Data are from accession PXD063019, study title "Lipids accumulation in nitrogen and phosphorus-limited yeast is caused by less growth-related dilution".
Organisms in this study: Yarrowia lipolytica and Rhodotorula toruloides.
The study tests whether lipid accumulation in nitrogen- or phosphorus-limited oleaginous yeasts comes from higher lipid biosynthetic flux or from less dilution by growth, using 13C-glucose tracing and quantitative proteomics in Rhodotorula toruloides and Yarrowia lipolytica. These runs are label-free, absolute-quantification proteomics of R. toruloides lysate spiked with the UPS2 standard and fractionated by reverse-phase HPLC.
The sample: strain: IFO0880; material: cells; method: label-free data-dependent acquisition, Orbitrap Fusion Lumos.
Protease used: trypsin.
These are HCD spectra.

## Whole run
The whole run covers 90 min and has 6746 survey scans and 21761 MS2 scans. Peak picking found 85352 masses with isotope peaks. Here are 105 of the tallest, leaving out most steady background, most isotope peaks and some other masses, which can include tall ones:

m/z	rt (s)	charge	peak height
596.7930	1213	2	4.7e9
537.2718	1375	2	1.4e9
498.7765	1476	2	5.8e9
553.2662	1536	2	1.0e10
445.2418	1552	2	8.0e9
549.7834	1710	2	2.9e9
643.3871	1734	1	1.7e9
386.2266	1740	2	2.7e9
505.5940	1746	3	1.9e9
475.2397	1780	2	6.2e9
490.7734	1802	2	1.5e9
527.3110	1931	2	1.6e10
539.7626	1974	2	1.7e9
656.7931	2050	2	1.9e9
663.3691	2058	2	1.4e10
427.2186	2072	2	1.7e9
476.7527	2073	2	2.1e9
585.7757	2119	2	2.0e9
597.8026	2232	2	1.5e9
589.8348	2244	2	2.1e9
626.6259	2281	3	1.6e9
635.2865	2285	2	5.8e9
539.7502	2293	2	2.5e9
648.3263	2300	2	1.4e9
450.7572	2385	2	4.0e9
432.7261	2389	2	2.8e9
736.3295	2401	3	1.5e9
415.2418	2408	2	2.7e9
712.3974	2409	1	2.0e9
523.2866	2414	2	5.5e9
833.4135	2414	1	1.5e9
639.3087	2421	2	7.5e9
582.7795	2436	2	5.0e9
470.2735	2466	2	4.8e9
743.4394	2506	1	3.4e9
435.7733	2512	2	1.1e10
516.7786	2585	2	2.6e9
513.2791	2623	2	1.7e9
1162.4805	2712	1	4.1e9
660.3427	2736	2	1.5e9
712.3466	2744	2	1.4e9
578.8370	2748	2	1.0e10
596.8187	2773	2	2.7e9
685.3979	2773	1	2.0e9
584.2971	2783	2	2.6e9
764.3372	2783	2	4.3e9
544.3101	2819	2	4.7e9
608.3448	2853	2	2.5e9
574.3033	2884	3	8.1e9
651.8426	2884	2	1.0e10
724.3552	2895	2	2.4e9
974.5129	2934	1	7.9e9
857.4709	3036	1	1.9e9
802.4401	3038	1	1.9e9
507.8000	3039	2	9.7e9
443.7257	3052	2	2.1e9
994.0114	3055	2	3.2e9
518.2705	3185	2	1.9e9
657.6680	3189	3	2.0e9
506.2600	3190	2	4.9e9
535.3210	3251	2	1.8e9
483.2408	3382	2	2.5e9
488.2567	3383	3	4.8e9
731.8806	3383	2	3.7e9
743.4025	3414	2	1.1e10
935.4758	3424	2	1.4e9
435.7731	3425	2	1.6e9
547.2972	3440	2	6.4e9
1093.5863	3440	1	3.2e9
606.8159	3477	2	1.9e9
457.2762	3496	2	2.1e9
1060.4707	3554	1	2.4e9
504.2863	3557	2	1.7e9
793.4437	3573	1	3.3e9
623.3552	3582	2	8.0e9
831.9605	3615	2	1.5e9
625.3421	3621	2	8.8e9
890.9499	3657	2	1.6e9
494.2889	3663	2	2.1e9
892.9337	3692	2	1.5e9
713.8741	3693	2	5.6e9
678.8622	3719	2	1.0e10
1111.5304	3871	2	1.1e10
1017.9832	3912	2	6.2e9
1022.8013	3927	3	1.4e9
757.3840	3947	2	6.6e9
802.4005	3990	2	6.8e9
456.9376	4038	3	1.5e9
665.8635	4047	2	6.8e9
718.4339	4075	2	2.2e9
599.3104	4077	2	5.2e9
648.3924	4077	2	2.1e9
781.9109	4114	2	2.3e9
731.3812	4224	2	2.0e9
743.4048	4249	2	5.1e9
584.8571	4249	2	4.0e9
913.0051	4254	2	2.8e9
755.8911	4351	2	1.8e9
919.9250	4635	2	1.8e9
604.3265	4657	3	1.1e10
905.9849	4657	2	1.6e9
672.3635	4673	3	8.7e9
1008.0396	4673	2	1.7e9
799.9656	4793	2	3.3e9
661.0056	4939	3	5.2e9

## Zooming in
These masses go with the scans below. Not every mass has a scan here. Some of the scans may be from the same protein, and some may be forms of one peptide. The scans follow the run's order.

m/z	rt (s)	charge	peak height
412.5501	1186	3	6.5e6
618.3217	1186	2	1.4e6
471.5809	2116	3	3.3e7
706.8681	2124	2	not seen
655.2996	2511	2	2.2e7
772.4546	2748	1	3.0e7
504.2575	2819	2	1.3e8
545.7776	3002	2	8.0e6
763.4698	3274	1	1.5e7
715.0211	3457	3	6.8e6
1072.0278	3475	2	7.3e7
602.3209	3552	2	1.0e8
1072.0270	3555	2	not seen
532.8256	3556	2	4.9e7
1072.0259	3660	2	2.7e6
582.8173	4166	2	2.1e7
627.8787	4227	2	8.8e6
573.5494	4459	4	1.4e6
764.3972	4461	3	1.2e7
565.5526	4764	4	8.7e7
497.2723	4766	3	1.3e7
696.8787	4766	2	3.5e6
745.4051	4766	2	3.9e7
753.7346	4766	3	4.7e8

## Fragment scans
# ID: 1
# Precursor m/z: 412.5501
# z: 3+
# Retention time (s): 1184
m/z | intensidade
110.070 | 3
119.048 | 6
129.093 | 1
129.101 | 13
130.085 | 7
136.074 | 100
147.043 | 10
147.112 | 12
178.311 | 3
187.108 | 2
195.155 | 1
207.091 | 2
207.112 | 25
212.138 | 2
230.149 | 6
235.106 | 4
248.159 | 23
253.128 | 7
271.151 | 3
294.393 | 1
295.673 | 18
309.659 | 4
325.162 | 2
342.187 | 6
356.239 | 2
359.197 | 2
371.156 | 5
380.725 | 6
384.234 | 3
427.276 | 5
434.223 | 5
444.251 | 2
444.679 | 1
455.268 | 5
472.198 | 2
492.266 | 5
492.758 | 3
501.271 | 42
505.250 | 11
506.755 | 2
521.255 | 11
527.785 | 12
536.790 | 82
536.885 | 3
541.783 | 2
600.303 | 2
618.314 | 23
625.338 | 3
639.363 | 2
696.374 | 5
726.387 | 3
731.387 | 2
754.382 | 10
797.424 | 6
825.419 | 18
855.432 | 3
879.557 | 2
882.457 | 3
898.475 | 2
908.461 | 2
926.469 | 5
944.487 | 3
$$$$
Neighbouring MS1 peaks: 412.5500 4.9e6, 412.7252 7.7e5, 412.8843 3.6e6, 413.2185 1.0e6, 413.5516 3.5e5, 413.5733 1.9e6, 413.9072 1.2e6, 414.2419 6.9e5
Best hit: YANRLPSGETK
Assignment confidence: 99%
Source protein: BY PROTMAP: gi|342320638|gb|EGU12577.1| Proteophosphoglycan ppg4 [Rhodotorula glutinis ATCC 204091] (FGENESH: predicted gene_1.119, A0A0K3C5Z4)
Assignments: 136.074 imm(Y), 536.790 y10^2+, 501.271 y9^2+, 207.112 a2, 248.159 y2, 618.314 y6, 129.101 y1-H2O, 527.785 y10-H2O^2+, 147.112 y1, 505.250 b4, 521.255 y5, 130.085 y1-NH3, 253.128 b4^2+, 342.187 internal ANR, 230.149 y2-H2O, 371.156 internal PSGE, 455.268 internal ANRL, 492.266 y9-H2O^2+, 434.223 y4, 235.106 b2, 309.659 y6^2+, 492.758 y9-NH3^2+, 271.151 internal NR, 384.234 internal NRL, 600.303 y6-H2O, 359.197 y3-H2O, 444.251 y8^2+, 731.387 y7, 472.198 internal PSGET

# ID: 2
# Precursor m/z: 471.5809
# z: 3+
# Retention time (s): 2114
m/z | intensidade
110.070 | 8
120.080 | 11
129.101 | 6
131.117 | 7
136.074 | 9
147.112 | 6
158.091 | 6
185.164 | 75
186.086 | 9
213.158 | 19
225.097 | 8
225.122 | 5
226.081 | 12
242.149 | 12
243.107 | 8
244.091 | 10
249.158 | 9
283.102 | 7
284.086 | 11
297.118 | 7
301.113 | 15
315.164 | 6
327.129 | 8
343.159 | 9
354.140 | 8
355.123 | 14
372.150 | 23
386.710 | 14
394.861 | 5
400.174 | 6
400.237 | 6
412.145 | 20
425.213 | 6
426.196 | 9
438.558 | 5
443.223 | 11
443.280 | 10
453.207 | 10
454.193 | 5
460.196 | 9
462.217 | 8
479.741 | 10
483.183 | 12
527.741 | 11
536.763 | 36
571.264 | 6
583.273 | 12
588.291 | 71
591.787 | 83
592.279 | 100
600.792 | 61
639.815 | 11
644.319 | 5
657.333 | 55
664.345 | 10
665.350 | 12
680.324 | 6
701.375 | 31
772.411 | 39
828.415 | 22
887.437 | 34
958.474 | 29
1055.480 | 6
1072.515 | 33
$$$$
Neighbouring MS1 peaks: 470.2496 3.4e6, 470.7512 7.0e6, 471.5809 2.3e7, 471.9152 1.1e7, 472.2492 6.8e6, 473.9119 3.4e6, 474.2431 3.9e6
Best hit: VLQNADAIGC[+125.0477]RK
Assignment confidence: 99%
Source protein: Fimbrin (RHTO0S_31e00364g, A0A061BK08)
Assignments: 592.279 y10-NH3^2+, 591.787 y10-H2O^2+, 185.164 a2, 588.291 y4, 600.792 y10^2+, 657.333 y11^2+, 772.411 y6, 536.763 y9^2+, 887.437 y7, 1072.515 y9, 701.375 y5, 958.474 y8, 372.150 internal NADA, 213.158 b2, 301.113 internal NAD, 386.710 y6^2+, 242.149 internal LQ, 479.741 y8^2+, 186.086 internal NA, 243.107 internal QN, 158.091 internal NA-CO, 129.101 y1-H2O, 147.112 y1, 571.264 y4-NH3, 438.558 y11^3+

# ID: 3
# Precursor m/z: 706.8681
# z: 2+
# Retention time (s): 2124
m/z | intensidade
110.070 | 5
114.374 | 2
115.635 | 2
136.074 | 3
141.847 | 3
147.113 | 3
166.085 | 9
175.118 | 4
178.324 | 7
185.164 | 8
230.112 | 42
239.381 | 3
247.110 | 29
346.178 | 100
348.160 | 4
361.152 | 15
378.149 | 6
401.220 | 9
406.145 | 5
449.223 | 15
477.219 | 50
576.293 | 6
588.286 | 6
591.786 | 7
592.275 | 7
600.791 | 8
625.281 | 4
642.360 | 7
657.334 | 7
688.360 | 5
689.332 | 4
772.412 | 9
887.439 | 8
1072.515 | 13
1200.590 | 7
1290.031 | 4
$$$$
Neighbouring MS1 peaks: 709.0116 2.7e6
Same neutral mass as scan 2, at another charge and at about the same time. The peaks in common include scan 2's y1, y4, y6, y7, y9, y10^2+ and y11^2+.
Best hit: VLQNADAIGC[+125.0477]RK
Assignment confidence: 99%
Source protein: Fimbrin (RHTO0S_31e00364g, A0A061BK08)
Assignments: 1072.515 y9, 772.412 y6, 887.439 y7, 600.791 y10^2+, 185.164 a2, 657.334 y11^2+, 591.786 y10-H2O^2+, 592.275 y10-NH3^2+, 588.286 y4, 147.113 y1

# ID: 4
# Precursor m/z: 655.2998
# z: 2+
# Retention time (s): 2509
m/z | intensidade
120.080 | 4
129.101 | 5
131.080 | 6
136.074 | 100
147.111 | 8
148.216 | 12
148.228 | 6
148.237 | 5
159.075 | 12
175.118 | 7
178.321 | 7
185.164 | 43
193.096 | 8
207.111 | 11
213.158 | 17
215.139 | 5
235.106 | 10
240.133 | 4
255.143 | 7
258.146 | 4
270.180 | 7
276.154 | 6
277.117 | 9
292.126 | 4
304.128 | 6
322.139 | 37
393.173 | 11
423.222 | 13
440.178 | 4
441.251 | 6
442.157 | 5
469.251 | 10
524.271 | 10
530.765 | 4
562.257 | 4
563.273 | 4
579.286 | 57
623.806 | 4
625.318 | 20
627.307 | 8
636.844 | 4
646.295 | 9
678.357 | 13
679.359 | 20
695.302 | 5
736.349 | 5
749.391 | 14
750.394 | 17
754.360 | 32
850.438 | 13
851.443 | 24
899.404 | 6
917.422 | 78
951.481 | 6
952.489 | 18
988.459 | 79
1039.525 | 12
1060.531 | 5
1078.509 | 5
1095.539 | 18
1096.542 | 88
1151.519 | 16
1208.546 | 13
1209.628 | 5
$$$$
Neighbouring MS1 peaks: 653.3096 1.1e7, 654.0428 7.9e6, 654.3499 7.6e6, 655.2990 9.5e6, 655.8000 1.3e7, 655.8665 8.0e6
Best hit: TGYAYETTFEK
Assignment confidence: 99%
Source protein: Ketol-acid reductoisomerase, mitochondrial (FGENESH: predicted gene_1.723, A0A0K3C8D1)
Assignments: 136.074 imm(Y), 988.459 y8, 917.422 y7, 322.139 b3, 754.360 y6, 625.318 y5, 1151.519 y9, 1208.546 y10, 423.222 y3, 159.075 b2, 207.111 internal YA-CO, 393.173 b4, 235.106 internal YA, 524.271 y4, 277.117 internal FE, 646.295 precursor-H2O^2+, 147.111 y1, 276.154 y2, 899.404 y7-H2O, 131.080 a2, 304.128 b3-H2O, 736.349 y6-H2O, 129.101 y1-H2O, 120.080 imm(F), 292.126 internal GYA, 258.146 y2-H2O

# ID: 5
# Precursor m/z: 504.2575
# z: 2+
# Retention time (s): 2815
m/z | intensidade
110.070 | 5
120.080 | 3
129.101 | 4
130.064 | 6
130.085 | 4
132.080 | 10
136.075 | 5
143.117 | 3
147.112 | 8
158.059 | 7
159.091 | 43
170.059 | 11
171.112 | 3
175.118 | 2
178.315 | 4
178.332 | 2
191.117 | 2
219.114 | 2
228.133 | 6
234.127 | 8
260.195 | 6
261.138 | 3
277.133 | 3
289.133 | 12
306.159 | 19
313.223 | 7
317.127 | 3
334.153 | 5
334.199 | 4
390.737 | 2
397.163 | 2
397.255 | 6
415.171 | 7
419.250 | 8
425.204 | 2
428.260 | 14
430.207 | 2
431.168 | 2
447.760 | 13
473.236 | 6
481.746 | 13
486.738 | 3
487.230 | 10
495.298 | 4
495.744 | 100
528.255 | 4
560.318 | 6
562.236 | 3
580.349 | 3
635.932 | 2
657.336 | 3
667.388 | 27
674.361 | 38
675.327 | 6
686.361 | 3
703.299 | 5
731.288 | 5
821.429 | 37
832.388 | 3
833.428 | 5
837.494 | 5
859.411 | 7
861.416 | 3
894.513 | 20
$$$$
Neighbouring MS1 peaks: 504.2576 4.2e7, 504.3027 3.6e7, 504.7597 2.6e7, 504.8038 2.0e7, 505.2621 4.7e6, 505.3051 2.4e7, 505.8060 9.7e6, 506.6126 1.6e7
Best hit: WFNYHLK
Assignment confidence: 99%
Source protein: Fimbrin (RHTO0S_31e00364g, A0A061BK08)
Assignments: 495.744 precursor-NH3^2+, 159.091 imm(W), 674.361 y5, 821.429 y6, 306.159 a2, 147.112 y1, 415.171 internal NYH, 397.255 y3, 560.318 y4, 260.195 y2, 731.288 b5-NH3, 136.075 imm(Y), 110.070 imm(H), 334.153 b2, 528.255 internal NYHL, 129.101 y1-H2O, 130.085 y1-NH3, 657.336 y5-NH3, 562.236 internal FNYH, 120.080 imm(F), 431.168 b3-NH3

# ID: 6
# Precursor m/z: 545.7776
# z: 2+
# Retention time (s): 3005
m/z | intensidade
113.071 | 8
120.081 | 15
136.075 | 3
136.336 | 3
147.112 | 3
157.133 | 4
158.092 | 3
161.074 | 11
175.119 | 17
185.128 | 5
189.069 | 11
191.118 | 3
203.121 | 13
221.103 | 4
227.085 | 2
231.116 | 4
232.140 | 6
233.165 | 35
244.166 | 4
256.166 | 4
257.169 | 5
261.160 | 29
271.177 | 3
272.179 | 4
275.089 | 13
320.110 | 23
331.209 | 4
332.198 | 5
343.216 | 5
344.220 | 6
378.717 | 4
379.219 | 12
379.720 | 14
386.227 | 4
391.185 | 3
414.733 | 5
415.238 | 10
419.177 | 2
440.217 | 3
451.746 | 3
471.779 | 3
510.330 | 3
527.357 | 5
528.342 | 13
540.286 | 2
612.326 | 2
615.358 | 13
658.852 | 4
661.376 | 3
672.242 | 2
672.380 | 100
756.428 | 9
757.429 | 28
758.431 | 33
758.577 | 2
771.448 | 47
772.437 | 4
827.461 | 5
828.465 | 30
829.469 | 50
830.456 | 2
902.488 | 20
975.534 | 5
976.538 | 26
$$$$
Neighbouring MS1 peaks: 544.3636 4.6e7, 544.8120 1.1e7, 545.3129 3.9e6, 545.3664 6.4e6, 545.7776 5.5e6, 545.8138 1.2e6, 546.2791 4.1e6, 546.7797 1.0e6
Best hit: GMMVGGNLVGR
Assignment confidence: 99%
Source protein: FGENESH: predicted gene_7.362 protein (FGENESH: predicted gene_7.362, A0A0K3CLN0)
Assignments: 672.380 y7, 771.448 y8, 320.110 b3, 902.488 y9, 175.119 y1, 615.358 y6, 189.069 b2, 161.074 a2, 232.140 y2, 386.227 y8^2+, 331.209 y3, 451.746 y9^2+, 391.185 a4, 158.092 y1-NH3, 419.177 b4

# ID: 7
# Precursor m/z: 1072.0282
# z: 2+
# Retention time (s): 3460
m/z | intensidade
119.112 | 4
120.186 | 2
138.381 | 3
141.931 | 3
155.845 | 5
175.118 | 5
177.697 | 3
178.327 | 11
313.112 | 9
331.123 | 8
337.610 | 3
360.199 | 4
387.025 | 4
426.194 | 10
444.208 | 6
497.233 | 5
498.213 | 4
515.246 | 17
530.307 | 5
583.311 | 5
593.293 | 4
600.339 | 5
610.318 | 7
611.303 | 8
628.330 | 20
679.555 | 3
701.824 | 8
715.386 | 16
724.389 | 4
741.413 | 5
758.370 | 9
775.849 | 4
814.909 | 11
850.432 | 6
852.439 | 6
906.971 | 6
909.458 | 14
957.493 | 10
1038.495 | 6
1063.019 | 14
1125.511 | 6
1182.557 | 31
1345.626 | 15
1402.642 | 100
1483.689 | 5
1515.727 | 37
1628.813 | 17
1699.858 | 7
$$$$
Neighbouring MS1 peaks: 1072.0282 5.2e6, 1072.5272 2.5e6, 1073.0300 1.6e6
Best hit: NDTLALIGYGSQ[+0.9840]GHGQGLNAR
Assignment confidence: 98%
Source protein: Ketol-acid reductoisomerase, mitochondrial (FGENESH: predicted gene_1.723, A0A0K3C8D1)
Assignments: 1402.642 y14, 1515.727 y15, 1182.557 y12, 628.330 b6, 1628.813 y16, 515.246 b5, 715.386 y7, 1345.626 y13, 1063.019 precursor-H2O^2+, 909.458 y9, 814.909 y16^2+, 426.194 b4-H2O, 957.493 y19^2+, 313.112 b3-H2O, 758.370 y15^2+, 611.303 b6-NH3, 701.824 y14^2+, 331.123 b3, 610.318 b6-H2O, 1699.858 y17, 852.439 y8, 850.432 y17^2+, 444.208 b4, 906.971 y18^2+, 1038.495 y10, 497.233 b5-H2O, 600.339 a6, 175.118 y1, 530.307 y5, 741.413 b7, 498.213 b5-NH3, 724.389 b7-NH3, 360.199 y3

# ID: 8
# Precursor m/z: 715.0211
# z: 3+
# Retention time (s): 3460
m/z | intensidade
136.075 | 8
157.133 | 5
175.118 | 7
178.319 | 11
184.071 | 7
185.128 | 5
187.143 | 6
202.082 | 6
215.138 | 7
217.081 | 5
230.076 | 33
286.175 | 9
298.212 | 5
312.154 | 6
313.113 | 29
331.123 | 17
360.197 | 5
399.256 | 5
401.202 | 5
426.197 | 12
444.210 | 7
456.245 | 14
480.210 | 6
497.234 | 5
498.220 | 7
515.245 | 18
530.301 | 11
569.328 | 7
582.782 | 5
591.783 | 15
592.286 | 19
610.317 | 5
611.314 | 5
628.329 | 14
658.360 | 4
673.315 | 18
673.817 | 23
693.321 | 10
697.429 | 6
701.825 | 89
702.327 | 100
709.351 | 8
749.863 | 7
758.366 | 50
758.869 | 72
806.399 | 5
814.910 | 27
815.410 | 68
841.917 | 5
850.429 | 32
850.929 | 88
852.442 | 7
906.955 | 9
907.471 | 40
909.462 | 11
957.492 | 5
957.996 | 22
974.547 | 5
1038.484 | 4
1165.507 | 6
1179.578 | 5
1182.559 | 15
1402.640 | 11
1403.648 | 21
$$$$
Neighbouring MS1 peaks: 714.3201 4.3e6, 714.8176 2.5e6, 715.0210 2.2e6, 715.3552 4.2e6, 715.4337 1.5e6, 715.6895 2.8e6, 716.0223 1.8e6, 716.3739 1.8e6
Same neutral mass as scan 7, in a different charge state and at about the same time. Shared peaks include that scan's y9, y12, y14, y14^2+, y15^2+, y16^2+, y17^2+ and y19^2+.
Best hit: NDTLALIGYGSQ[+0.9840]GHGQGLNAR
Assignment confidence: 95%
Source protein: Ketol-acid reductoisomerase, mitochondrial (FGENESH: predicted gene_1.723, A0A0K3C8D1)
Assignments: 702.327 y14^2+ iso1, 701.825 y14^2+, 758.869 y15^2+ iso1, 758.366 y15^2+, 230.076 b2, 850.429 y17^2+, 313.113 b3-H2O, 814.910 y16^2+, 673.817 y13^2+ iso1, 592.286 y12^2+ iso1, 515.245 b5, 673.315 y13^2+, 331.123 b3, 591.783 y12^2+, 1182.559 y12, 628.329 b6, 426.197 b4-H2O, 530.301 y5, 909.462 y9, 1402.640 y14, 286.175 internal TLA, 136.075 imm(Y), 709.351 precursor-NH3^3+, 498.220 b5-NH3, 852.442 y8, 175.118 y1, 444.210 b4, 215.138 internal TL, 187.143 internal TL-CO, 202.082 a2, 806.399 y16-NH3^2+, 157.133 internal LA-CO, 957.492 y19^2+, 185.128 internal LA, 841.917 y17-NH3^2+, 399.256 internal TLAL, 360.197 y3, 401.202 internal DTLA, 497.234 b5-H2O, 582.782 y12-H2O^2+, 298.212 internal LAL, 610.317 b6-H2O, 217.081 internal DT, 658.360 y6

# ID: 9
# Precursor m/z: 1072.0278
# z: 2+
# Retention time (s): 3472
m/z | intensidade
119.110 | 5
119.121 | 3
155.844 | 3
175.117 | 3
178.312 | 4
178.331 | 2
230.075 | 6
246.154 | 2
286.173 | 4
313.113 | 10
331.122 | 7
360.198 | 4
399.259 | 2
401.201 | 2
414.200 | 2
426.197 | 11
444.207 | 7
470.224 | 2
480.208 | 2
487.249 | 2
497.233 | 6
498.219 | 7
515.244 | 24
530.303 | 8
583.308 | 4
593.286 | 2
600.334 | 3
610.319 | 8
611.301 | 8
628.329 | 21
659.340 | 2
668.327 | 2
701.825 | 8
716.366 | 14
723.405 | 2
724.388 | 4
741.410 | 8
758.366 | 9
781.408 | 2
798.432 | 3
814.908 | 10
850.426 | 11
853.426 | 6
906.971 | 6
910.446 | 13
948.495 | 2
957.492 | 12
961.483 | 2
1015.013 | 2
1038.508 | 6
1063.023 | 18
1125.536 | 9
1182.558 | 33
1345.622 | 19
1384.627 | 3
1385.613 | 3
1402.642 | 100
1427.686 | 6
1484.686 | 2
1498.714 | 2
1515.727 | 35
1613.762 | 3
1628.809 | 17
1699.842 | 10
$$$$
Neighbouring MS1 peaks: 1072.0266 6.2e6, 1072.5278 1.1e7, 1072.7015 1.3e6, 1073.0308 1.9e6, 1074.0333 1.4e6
Same neutral mass as scan 8, at another charge and at about the same time. A modification may sit on another residue here, which would move the fragments between the two sites. Shared peaks include scan 8's y5, y12, y14, y14^2+, y15^2+, y16^2+, y17^2+ and y19^2+.
Best hit: NDTLALIGYGSQGHGQ[+0.9840]GLNAR
Assignment confidence: 99%
Source protein: Ketol-acid reductoisomerase, mitochondrial (FGENESH: predicted gene_1.723, A0A0K3C8D1)
Assignments: 1402.642 y14, 1515.727 y15, 1182.558 y12, 515.244 b5, 628.329 b6, 1345.622 y13, 1063.023 precursor-H2O^2+, 1628.809 y16, 716.366 y7, 910.446 y9, 957.492 y19^2+, 850.426 y17^2+, 426.197 b4-H2O, 814.908 y16^2+, 1699.842 y17, 313.113 b3-H2O, 1125.536 y11, 758.366 y15^2+, 530.303 y5, 611.301 b6-NH3, 610.319 b6-H2O, 741.410 b7, 701.825 y14^2+, 331.122 b3, 498.219 b5-NH3, 444.207 b4, 230.075 b2, 497.233 b5-H2O, 1038.508 y10, 853.426 y8, 1427.686 b14, 906.971 y18^2+, 724.388 b7-NH3, 360.198 y3, 286.173 internal TLA, 1385.613 y14-NH3, 175.117 y1, 1384.627 y14-H2O, 798.432 b8, 1613.762 b16, 600.334 a6, 487.249 a5, 399.259 internal TLAL, 401.201 internal DTLA, 723.405 b7-H2O, 246.154 y2, 1015.013 y20^2+, 414.200 internal Q[+0.9840]GLN, 781.408 b8-NH3, 659.340 y6, 948.495 y19-H2O^2+

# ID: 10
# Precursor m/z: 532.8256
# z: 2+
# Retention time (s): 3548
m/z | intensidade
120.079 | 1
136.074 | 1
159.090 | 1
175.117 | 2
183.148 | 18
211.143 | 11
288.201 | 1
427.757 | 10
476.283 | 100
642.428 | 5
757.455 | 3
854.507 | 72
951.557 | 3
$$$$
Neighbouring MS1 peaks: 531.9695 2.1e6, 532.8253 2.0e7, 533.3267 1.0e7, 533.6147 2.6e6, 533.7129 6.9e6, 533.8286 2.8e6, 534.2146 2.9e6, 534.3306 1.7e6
Best hit: LPPDQILLR
Assignment confidence: 99%
Source protein: Fimbrin (RHTO0S_31e00364g, A0A061BK08)
Assignments: 476.283 y8^2+, 854.507 y7, 183.148 a2, 211.143 b2, 427.757 y7^2+, 642.428 y5, 951.557 y8, 757.455 y6, 175.117 y1, 288.201 y2

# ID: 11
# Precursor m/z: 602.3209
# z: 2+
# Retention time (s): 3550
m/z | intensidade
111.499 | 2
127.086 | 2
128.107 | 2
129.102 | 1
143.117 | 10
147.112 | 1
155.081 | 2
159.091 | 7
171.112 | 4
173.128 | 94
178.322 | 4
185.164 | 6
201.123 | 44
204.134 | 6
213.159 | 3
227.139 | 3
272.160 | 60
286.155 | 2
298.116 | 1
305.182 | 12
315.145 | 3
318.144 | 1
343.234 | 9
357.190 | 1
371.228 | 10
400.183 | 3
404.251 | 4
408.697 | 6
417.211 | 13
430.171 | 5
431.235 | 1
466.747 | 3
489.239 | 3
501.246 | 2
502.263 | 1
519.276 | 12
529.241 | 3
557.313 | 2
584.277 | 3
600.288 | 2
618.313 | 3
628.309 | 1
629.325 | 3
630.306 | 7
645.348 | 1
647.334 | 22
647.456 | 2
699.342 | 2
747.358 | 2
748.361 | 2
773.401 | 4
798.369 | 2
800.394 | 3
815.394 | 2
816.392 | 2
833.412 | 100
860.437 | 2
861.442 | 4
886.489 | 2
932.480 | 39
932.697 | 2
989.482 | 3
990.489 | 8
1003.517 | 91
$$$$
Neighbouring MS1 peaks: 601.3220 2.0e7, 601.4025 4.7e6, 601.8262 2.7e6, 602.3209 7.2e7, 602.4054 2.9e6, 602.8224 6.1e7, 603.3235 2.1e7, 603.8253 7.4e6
Best hit: SIAVWQDVTGK
Assignment confidence: 99%
Source protein: Ketol-acid reductoisomerase, mitochondrial (FGENESH: predicted gene_1.723, A0A0K3C8D1)
Assignments: 833.412 y7, 173.128 a2, 1003.517 y9, 272.160 b3, 201.123 b2, 932.480 y8, 647.334 y6, 417.211 y7^2+, 305.182 y3, 519.276 y5, 143.117 internal AV-CO, 371.228 b4, 343.234 a4, 159.091 imm(W), 630.306 y6-NH3, 204.134 y2, 408.697 y7-NH3^2+, 430.171 internal WQD, 404.251 y4, 171.112 internal AV, 529.241 internal VWQD, 466.747 y8^2+, 315.145 internal WQ, 629.325 y6-H2O, 800.394 b7, 816.392 y7-NH3, 286.155 internal VW, 557.313 b5, 502.263 y9^2+, 357.190 internal AVW, 129.102 y1-H2O, 147.112 y1

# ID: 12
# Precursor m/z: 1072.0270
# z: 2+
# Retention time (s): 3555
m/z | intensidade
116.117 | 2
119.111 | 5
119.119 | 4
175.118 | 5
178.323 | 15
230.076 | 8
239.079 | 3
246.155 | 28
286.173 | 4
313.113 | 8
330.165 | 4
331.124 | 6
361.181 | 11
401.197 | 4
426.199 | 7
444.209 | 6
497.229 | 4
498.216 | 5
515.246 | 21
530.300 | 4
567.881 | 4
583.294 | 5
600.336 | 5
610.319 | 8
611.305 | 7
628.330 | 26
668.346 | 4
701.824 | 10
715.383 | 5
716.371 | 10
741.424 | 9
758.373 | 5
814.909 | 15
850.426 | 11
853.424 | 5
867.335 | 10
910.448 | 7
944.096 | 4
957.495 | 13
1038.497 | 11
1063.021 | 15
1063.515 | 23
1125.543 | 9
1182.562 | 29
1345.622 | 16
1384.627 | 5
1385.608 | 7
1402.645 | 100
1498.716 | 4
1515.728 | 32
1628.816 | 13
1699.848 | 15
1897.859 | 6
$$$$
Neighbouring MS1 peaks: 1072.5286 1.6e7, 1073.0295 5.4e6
Same precursor as scan 9. A modification may sit on another residue here, which would move the fragments between the two sites. The peaks in common include that scan's y14^2+, y15, y15^2+, y16, y16^2+, y17, y17^2+ and y19^2+.
Best hit: NDTLALIGYGSQGHGQGLN[+0.9840]AR
Assignment confidence: 95%
Source protein: Ketol-acid reductoisomerase, mitochondrial (FGENESH: predicted gene_1.723, A0A0K3C8D1)
Assignments: 1402.645 y14, 1515.728 y15, 1182.562 y12, 246.155 y2, 628.330 b6, 1063.515 precursor-NH3^2+, 515.246 b5, 1345.622 y13, 1063.021 precursor-H2O^2+, 814.909 y16^2+, 1699.848 y17, 957.495 y19^2+, 1628.816 y16, 850.426 y17^2+, 361.181 y3, 1038.497 y10, 716.371 y7, 701.824 y14^2+, 741.424 b7, 1125.543 y11, 313.113 b3-H2O, 230.076 b2, 610.319 b6-H2O, 611.305 b6-NH3, 1385.608 y14-NH3, 426.199 b4-H2O, 910.448 y9, 444.209 b4, 331.124 b3, 175.118 y1, 600.336 a6, 853.424 y8, 498.216 b5-NH3, 1384.627 y14-H2O, 758.373 y15^2+, 1498.716 y15-NH3, 330.165 internal DTL, 286.173 internal TLA, 497.229 b5-H2O

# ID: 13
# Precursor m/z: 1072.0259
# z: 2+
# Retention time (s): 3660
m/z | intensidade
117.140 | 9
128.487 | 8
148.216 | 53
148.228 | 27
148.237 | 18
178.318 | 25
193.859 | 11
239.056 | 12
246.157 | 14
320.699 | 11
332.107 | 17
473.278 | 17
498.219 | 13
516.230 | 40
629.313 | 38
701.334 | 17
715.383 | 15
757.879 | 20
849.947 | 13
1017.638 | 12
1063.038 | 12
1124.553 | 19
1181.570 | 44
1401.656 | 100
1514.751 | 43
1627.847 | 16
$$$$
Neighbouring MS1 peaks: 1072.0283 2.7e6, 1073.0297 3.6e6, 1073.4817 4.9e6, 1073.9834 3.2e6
Best hit: N[+0.9840]DTLALIGYGSQGHGQGLNAR
Assignment confidence: 95%
Source protein: Ketol-acid reductoisomerase, mitochondrial (FGENESH: predicted gene_1.723, A0A0K3C8D1)
Assignments: 1401.656 y14, 1181.570 y12, 1514.751 y15, 516.230 b5, 629.313 b6, 757.879 y15^2+, 1124.553 y11, 701.334 y14^2+, 473.278 y4, 332.107 b3, 1627.847 y16, 715.383 y7, 246.157 y2, 498.219 b5-H2O, 849.947 y17^2+, 1063.038 precursor-H2O^2+

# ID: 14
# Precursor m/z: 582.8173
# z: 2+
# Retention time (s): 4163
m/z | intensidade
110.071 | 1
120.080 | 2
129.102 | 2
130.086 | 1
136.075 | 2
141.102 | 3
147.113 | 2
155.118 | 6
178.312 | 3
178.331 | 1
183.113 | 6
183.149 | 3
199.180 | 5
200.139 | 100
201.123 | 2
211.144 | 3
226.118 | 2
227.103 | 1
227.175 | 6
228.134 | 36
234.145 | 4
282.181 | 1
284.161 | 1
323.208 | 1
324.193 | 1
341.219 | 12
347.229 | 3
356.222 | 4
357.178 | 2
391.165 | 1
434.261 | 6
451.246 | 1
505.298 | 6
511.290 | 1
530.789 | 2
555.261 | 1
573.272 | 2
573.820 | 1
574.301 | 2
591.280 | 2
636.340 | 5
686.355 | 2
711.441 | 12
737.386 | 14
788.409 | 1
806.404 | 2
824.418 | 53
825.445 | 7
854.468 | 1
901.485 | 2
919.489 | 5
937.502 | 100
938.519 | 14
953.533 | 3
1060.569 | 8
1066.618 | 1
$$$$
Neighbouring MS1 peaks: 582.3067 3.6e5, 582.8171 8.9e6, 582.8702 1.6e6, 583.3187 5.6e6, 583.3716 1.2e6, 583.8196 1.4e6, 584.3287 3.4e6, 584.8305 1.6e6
Best hit: NILSTMASLSK
Assignment confidence: 99%
Source protein: Fimbrin (RHTO0S_31e00364g, A0A061BK08)
Assignments: 937.502 y9, 200.139 a2, 824.418 y8, 228.134 b2, 737.386 y7, 341.219 b3, 227.175 internal IL, 183.113 internal LS-H2O, 434.261 y4, 505.298 y5, 636.340 y6, 199.180 internal IL-CO, 919.489 y9-H2O, 234.145 y2, 347.229 y3, 201.123 internal LS, 147.113 y1, 806.404 y8-H2O, 574.301 precursor-NH3^2+, 129.102 y1-H2O, 323.208 b3-H2O, 511.290 b5-H2O, 324.193 b3-NH3, 391.165 internal STMA, 130.086 y1-NH3

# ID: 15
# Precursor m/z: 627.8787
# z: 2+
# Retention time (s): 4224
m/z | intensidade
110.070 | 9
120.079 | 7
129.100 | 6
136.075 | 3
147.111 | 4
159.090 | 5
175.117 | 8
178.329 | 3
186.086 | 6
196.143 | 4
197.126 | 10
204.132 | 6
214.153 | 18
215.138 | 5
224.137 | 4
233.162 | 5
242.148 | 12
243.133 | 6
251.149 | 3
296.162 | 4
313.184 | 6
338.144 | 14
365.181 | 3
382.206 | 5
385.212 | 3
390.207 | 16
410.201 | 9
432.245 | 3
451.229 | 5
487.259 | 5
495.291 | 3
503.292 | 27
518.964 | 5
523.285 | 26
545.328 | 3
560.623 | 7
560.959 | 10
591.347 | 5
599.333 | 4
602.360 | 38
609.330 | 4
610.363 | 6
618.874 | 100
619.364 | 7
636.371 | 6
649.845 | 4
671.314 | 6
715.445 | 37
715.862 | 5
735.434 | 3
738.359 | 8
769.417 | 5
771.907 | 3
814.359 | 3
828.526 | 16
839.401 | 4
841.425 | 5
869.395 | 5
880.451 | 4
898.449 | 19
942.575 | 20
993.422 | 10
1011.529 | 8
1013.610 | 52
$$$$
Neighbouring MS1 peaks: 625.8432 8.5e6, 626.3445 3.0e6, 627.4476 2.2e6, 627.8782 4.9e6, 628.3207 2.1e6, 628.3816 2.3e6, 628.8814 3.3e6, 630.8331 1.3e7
Best hit: QLANLLVLSQR
Assignment confidence: 99%
Source protein: FGENESH: predicted gene_7.362 protein (FGENESH: predicted gene_7.362, A0A0K3CLN0)
Assignments: 618.874 precursor-H2O^2+, 1013.610 y9, 602.360 y5, 715.445 y6, 503.292 y4, 523.285 b5-NH3, 942.575 y8, 214.153 a2, 390.207 y3, 828.526 y7, 242.148 b2, 410.201 b4-NH3, 175.117 y1, 619.364 precursor-NH3^2+, 636.371 b6-NH3, 313.184 b3, 186.086 internal AN, 224.137 b2-H2O, 296.162 b3-NH3, 735.434 b7-NH3

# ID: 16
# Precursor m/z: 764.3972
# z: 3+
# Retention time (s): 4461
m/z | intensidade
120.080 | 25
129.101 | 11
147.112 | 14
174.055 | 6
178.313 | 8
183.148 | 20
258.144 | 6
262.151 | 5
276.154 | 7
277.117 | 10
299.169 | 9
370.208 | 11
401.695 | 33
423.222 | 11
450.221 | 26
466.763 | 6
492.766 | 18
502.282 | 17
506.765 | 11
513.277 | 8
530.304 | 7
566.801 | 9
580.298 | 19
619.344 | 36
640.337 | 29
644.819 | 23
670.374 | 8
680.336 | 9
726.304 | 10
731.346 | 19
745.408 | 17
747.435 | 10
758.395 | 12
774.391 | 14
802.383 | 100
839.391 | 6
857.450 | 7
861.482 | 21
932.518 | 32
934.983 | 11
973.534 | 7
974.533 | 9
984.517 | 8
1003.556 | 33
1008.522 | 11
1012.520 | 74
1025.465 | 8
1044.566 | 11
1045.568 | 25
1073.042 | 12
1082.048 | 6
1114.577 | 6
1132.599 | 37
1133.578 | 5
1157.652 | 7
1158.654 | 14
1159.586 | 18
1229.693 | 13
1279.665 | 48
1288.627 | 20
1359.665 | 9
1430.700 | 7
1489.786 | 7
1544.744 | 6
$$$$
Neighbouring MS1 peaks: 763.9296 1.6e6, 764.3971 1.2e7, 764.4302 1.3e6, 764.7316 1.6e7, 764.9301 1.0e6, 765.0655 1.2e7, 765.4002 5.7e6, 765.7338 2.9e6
Best hit: RGALDW[+31.9898]APIFEAANKPVFEK
Assignment confidence: 90%
Source protein: Ketol-acid reductoisomerase, mitochondrial (FGENESH: predicted gene_1.723, A0A0K3C8D1)
Assignments: 802.383 b7, 1012.520 b9, 1279.665 y11, 1132.599 y10, 619.344 y5, 401.695 b7^2+, 1003.556 y9, 932.518 y8, 640.337 y11^2+, 450.221 b8^2+, 120.080 imm(F), 644.819 b11^2+, 861.482 y7, 1288.627 b11, 731.346 b6, 580.298 b10^2+, 1159.586 b10, 502.282 y9^2+, 745.408 y13^2+, 147.112 y1, 774.391 a7, 758.395 precursor-H2O^3+, 1073.042 b19^2+, 129.101 y1-H2O, 423.222 y3, 934.983 b17^2+, 506.765 b9^2+, 1008.522 b18^2+, 747.435 y6, 277.117 internal FE, 680.336 b12^2+, 1359.665 b12, 566.801 y10^2+, 513.277 b5, 276.154 y2, 1430.700 b13, 1114.577 y10-H2O, 466.763 y8^2+, 1544.744 b14, 258.144 y2-H2O

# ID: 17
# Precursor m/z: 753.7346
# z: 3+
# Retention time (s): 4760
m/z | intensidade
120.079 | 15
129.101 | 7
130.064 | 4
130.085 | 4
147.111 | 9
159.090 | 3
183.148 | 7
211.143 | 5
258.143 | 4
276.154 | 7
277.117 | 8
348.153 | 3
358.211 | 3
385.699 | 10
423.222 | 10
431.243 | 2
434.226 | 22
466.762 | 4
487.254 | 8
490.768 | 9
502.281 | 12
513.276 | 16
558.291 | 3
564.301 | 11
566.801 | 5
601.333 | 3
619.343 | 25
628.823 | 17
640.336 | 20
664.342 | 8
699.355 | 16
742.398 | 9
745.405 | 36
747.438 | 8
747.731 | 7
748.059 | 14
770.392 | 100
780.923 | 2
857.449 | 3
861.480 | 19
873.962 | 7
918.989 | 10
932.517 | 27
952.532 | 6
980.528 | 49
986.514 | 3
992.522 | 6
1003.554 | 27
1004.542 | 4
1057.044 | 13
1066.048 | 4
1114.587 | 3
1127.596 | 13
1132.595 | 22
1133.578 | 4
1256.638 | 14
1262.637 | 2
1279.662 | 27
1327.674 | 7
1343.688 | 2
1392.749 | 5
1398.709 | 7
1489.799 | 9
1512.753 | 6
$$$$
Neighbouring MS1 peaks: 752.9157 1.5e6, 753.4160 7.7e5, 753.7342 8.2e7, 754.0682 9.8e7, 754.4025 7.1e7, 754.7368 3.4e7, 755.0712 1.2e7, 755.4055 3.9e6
Compared with scan 16, the neutral mass is about 31.99 Da lighter. Recurring here: that scan's y8^2+, y9, y9^2+, y10, y10^2+, y11, y11^2+ and y13^2+. Moved by the same mass, divided by the ion's charge: scan 16's b6 to 699.355, b7 to 770.392, b7^2+ to 385.699, b8^2+ to 434.226, b9 to 980.528.
Best hit: RGALDWAPIFEAANKPVFEK
Assignment confidence: 99%
Source protein: Ketol-acid reductoisomerase, mitochondrial (FGENESH: predicted gene_1.723, A0A0K3C8D1)
Assignments: 770.392 b7, 980.528 b9, 745.405 y13^2+, 1003.554 y9, 1279.662 y11, 932.517 y8, 619.343 y5, 434.226 b8^2+, 1132.595 y10, 640.336 y11^2+, 861.480 y7, 628.823 b11^2+, 699.355 b6, 513.276 b5, 120.079 imm(F), 1256.638 b11, 748.059 precursor-NH3^3+, 1057.044 b19^2+, 1127.596 b10, 502.281 y9^2+, 564.301 b10^2+, 385.699 b7^2+, 423.222 y3, 918.989 b17^2+, 147.111 y1, 1489.799 y13, 742.398 a7, 490.768 b9^2+, 487.254 internal PIFE, 277.117 internal FE, 664.342 b12^2+, 747.438 y6, 183.148 internal PI-CO, 747.731 precursor-H2O^3+, 873.962 y15^2+, 1327.674 b12, 1398.709 b13, 129.101 y1-H2O, 276.154 y2, 952.532 a9, 992.522 b18^2+, 1512.753 b14, 566.801 y10^2+, 211.143 internal PI, 1392.749 y12, 258.143 y2-H2O, 130.085 y1-NH3, 466.762 y8^2+, 358.211 internal PIF, 558.291 y10-NH3^2+, 1114.587 y10-H2O, 601.333 y5-H2O, 159.090 imm(W), 348.153 internal FEA, 431.243 y7^2+, 780.923 y14^2+, 1262.637 y11-NH3

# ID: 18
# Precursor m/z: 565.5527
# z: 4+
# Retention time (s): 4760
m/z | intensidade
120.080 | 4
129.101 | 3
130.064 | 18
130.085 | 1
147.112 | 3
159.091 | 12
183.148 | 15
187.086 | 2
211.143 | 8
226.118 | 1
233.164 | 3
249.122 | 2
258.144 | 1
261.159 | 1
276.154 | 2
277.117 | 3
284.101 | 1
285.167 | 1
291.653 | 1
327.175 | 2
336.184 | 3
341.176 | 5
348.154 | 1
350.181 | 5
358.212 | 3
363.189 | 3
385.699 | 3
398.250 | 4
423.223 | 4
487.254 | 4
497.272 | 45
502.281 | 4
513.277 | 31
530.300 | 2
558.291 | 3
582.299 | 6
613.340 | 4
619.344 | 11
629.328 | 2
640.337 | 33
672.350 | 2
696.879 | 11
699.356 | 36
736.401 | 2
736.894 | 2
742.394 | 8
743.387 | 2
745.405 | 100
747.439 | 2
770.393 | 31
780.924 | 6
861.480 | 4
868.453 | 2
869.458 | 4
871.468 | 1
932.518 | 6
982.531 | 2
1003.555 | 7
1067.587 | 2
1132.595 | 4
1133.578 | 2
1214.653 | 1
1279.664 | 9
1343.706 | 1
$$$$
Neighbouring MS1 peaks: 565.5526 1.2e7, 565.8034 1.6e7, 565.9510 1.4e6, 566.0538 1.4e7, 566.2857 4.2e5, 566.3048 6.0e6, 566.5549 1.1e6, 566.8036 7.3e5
The same neutral mass as scan 17, in a different charge state and at about the same time. The peaks in common include scan 17's y8, y9, y9^2+, y10, y11, y11^2+, y13^2+ and y14^2+.
Best hit: RGALDWAPIFEAANKPVFEK
Assignment confidence: 99%
Source protein: Ketol-acid reductoisomerase, mitochondrial (FGENESH: predicted gene_1.723, A0A0K3C8D1)
Assignments: 745.405 y13^2+, 497.272 y13^3+, 699.356 b6, 640.337 y11^2+, 513.277 b5, 770.393 b7, 183.148 internal PI-CO, 159.091 imm(W), 696.879 y12^2+, 619.344 y5, 1279.664 y11, 742.394 a7, 211.143 internal PI, 1003.555 y9, 780.924 y14^2+, 932.518 y8, 341.176 b6-H2O^2+, 350.181 b6^2+, 398.250 b4, 1132.595 y10, 869.458 b16^2+, 120.080 imm(F), 861.480 y7, 487.254 internal PIFE, 423.223 y3, 502.281 y9^2+, 558.291 y10-NH3^2+, 233.164 internal IF-CO, 129.101 y1-H2O, 147.112 y1, 385.699 b7^2+, 358.212 internal PIF, 277.117 internal FE, 629.328 internal PIFEAA, 736.894 y13-NH3^2+, 276.154 y2, 747.439 y6, 736.401 y13-H2O^2+, 249.122 internal FE-CO, 348.154 internal FEA, 261.159 internal IF, 258.144 y2-H2O, 285.167 b3, 130.085 y1-NH3

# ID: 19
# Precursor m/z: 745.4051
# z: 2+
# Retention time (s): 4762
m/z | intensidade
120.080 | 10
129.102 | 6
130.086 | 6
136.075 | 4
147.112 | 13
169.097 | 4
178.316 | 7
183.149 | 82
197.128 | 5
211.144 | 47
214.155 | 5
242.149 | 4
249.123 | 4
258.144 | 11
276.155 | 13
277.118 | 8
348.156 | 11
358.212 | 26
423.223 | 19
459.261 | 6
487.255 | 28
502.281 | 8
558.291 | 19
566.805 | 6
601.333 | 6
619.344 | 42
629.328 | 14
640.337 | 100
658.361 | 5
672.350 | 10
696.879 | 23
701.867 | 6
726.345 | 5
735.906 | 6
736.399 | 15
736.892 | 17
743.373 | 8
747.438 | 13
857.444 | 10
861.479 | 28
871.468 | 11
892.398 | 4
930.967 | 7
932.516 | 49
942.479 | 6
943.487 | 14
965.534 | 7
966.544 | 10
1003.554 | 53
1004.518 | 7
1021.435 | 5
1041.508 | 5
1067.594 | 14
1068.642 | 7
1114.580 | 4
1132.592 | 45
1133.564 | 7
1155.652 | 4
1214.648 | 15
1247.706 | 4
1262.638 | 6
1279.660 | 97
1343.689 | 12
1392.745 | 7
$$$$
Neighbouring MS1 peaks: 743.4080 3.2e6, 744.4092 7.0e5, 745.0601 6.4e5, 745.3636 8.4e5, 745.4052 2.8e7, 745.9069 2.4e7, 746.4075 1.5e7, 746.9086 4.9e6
Relative to scan 18, this peptide measures about 769.39 Da lighter. The peaks in common include scan 18's y7, y8, y9, y9^2+, y10, y11, y11^2+ and y12^2+.
Best hit: PIFEAANKPVFEK
Assignment confidence: 99%
Source protein: Ketol-acid reductoisomerase, mitochondrial (FGENESH: predicted gene_1.723, A0A0K3C8D1)
Assignments: 640.337 y11^2+, 1279.660 y11, 183.149 a2, 1003.554 y9, 932.516 y8, 211.144 b2, 1132.592 y10, 619.344 y5, 487.255 b4, 861.479 y7, 358.212 b3, 696.879 y12^2+, 423.223 y3, 558.291 b5, 736.892 precursor-NH3^2+, 736.399 precursor-H2O^2+, 1214.648 b11, 1067.594 b10, 629.328 b6, 747.438 y6, 147.112 y1, 276.155 y2, 1343.689 b12, 871.468 b8, 258.144 y2-H2O, 348.156 internal FEA, 120.080 imm(F), 672.350 b12^2+, 743.373 b7, 502.281 y9^2+, 277.118 internal FE, 1392.745 y12, 566.805 y10^2+, 129.102 y1-H2O, 1262.638 y11-NH3, 130.086 y1-NH3, 601.333 y5-H2O, 459.261 a4, 726.345 b7-NH3, 197.128 internal PV, 1114.580 y10-H2O, 249.123 internal FE-CO

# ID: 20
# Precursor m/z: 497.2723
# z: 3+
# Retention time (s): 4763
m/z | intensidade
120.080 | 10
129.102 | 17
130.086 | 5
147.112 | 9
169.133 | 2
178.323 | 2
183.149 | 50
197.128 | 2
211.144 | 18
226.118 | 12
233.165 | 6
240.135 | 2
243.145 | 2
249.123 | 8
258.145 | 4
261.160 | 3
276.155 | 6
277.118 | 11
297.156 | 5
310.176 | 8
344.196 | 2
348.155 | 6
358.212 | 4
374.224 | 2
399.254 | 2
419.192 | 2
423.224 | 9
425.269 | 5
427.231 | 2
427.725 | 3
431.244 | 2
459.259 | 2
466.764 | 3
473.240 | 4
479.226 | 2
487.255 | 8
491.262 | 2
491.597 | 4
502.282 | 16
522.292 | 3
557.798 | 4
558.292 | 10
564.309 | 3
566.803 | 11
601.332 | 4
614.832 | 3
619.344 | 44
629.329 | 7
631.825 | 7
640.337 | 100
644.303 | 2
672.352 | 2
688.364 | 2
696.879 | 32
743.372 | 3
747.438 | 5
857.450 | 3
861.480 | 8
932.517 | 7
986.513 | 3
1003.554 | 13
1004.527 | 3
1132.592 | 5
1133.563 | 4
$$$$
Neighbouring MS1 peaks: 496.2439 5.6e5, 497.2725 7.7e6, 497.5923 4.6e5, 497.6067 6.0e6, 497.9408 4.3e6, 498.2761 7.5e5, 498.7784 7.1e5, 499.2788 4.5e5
Same neutral mass as scan 19, at another charge and at about the same time. Recurring here: that scan's y7, y8, y9, y9^2+, y10, y10^2+, y11^2+ and y12^2+.
Best hit: PIFEAANKPVFEK
Assignment confidence: 99%
Source protein: Ketol-acid reductoisomerase, mitochondrial (FGENESH: predicted gene_1.723, A0A0K3C8D1)
Assignments: 640.337 y11^2+, 183.149 a2, 619.344 y5, 696.879 y12^2+, 211.144 b2, 129.102 y1-H2O, 502.282 y9^2+, 1003.554 y9, 566.803 y10^2+, 277.118 internal FE, 558.292 b5, 120.080 imm(F), 147.112 y1, 423.224 y3, 249.123 internal FE-CO, 487.255 b4, 310.176 y5^2+, 861.480 y7, 932.517 y8, 629.329 b6, 631.825 y11-NH3^2+, 348.155 internal FEA, 276.155 y2, 233.165 internal IF-CO, 1132.592 y10, 747.438 y6, 130.086 y1-NH3, 491.597 precursor-NH3^3+, 258.145 y2-H2O, 557.798 y10-H2O^2+, 601.332 y5-H2O, 473.240 internal PVFE, 358.212 b3, 261.160 internal IF, 743.372 b7, 427.725 b8-NH3^2+, 522.292 y4, 466.764 y8^2+, 243.145 internal NK, 419.192 internal FEAA, 169.133 internal PV-CO, 197.128 internal PV, 344.196 internal PVF, 431.244 y7^2+, 688.364 y12-NH3^2+, 374.224 y6^2+, 427.231 b8-H2O^2+, 672.352 b12^2+, 459.259 a4

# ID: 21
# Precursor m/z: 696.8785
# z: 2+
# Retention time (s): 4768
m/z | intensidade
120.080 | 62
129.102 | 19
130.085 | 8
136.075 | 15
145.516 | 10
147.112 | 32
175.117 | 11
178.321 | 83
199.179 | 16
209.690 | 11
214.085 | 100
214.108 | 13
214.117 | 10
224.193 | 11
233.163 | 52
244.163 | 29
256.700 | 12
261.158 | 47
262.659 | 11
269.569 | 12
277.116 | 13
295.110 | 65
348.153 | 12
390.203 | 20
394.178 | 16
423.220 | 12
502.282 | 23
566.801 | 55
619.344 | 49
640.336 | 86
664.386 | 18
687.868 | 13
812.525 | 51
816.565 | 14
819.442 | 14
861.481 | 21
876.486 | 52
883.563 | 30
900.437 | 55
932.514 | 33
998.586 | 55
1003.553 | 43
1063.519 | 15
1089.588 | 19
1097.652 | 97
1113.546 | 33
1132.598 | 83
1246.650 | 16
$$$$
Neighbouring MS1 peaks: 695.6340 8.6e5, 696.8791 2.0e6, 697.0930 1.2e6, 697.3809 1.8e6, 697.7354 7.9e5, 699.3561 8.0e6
Compared with scan 20, this peptide measures about 97.05 Da lighter. The two peak together, so the shorter may have broken off the longer in the ion source. The peaks in common include that scan's y5, y7, y8, y9, y9^2+, y10, y10^2+ and y11^2+. Moved by the same mass: scan 20's b3 to 261.158 (b2 here), b4 to 390.203 (b3 here).
Best hit: IFEAANKPVFEK
Assignment confidence: 99%
Source protein: Ketol-acid reductoisomerase, mitochondrial (FGENESH: predicted gene_1.723, A0A0K3C8D1)
Assignments: 640.336 y11^2+, 1132.598 y10, 120.080 imm(F), 566.801 y10^2+, 233.163 a2, 619.344 y5, 261.158 b2, 1003.553 y9, 932.514 y8, 147.112 y1, 502.282 y9^2+, 861.481 y7, 390.203 b3, 129.102 y1-H2O, 1246.650 b11, 687.868 precursor-H2O^2+, 277.116 internal FE, 348.153 internal FEA, 423.220 y3, 130.085 y1-NH3

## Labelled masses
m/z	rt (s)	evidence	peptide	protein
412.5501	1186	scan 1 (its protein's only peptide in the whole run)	YANRLPSGETK	BY PROTMAP: gi|342320638|gb|EGU12577.1| Proteophosphoglycan ppg4 [Rhodotorula glutinis ATCC 204091] (A0A0K3C5Z4) (rests on one peptide)
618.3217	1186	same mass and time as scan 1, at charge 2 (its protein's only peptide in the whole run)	YANRLPSGETK	BY PROTMAP: gi|342320638|gb|EGU12577.1| Proteophosphoglycan ppg4 [Rhodotorula glutinis ATCC 204091] (A0A0K3C5Z4) (rests on one peptide)
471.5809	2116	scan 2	VLQNADAIGC[+125.0477]RK	Fimbrin (A0A061BK08)
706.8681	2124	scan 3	VLQNADAIGC[+125.0477]RK	Fimbrin (A0A061BK08)
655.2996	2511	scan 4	TGYAYETTFEK	Ketol-acid reductoisomerase, mitochondrial (A0A0K3C8D1)
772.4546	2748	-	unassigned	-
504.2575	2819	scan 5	WFNYHLK	Fimbrin (A0A061BK08)
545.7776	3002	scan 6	GMMVGGNLVGR	FGENESH: predicted gene_7.362 protein (A0A0K3CLN0)
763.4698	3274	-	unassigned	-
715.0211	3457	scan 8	NDTLALIGYGSQ[+0.9840]GHGQGLNAR	Ketol-acid reductoisomerase, mitochondrial (A0A0K3C8D1)
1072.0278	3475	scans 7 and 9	NDTLALIGYGSQGHGQ[+0.9840]GLNAR	Ketol-acid reductoisomerase, mitochondrial (A0A0K3C8D1)
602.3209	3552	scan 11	SIAVWQDVTGK	Ketol-acid reductoisomerase, mitochondrial (A0A0K3C8D1)
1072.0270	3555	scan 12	NDTLALIGYGSQGHGQGLN[+0.9840]AR	Ketol-acid reductoisomerase, mitochondrial (A0A0K3C8D1)
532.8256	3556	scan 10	LPPDQILLR	Fimbrin (A0A061BK08)
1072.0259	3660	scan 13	N[+0.9840]DTLALIGYGSQGHGQGLNAR	Ketol-acid reductoisomerase, mitochondrial (A0A0K3C8D1)
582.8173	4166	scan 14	NILSTMASLSK	Fimbrin (A0A061BK08)
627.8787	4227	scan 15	QLANLLVLSQR	FGENESH: predicted gene_7.362 protein (A0A0K3CLN0)
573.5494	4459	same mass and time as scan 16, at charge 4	RGALDW[+31.9898]APIFEAANKPVFEK	Ketol-acid reductoisomerase, mitochondrial (A0A0K3C8D1)
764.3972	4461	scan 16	RGALDW[+31.9898]APIFEAANKPVFEK	Ketol-acid reductoisomerase, mitochondrial (A0A0K3C8D1)
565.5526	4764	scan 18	RGALDWAPIFEAANKPVFEK	Ketol-acid reductoisomerase, mitochondrial (A0A0K3C8D1)
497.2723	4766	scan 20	PIFEAANKPVFEK	Ketol-acid reductoisomerase, mitochondrial (A0A0K3C8D1)
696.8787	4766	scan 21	IFEAANKPVFEK	Ketol-acid reductoisomerase, mitochondrial (A0A0K3C8D1)
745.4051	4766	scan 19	PIFEAANKPVFEK	Ketol-acid reductoisomerase, mitochondrial (A0A0K3C8D1)
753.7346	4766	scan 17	RGALDWAPIFEAANKPVFEK	Ketol-acid reductoisomerase, mitochondrial (A0A0K3C8D1)

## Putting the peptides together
- Scans 2, 3, 5, 10 and 14: 4 peptides of Fimbrin (RHTO0S_31e00364g, A0A061BK08). These scans cover residues 315-330, 380-391 and 545-555 of its 672 residues.
- Scans 4, 7, 8, 9, 11, 12, 13, 16, 17, 18, 19, 20 and 21: 6 peptides of Ketol-acid reductoisomerase, mitochondrial (FGENESH: predicted gene_1.723, A0A0K3C8D1). These scans cover residues 73-93, 212-222, 236-246 and 318-337 of its 393 residues.
- Scans 6 and 15: 2 peptides of FGENESH: predicted gene_7.362 protein (FGENESH: predicted gene_7.362, A0A0K3CLN0). These scans cover residues 83-93 and 672-682 of its 699 residues.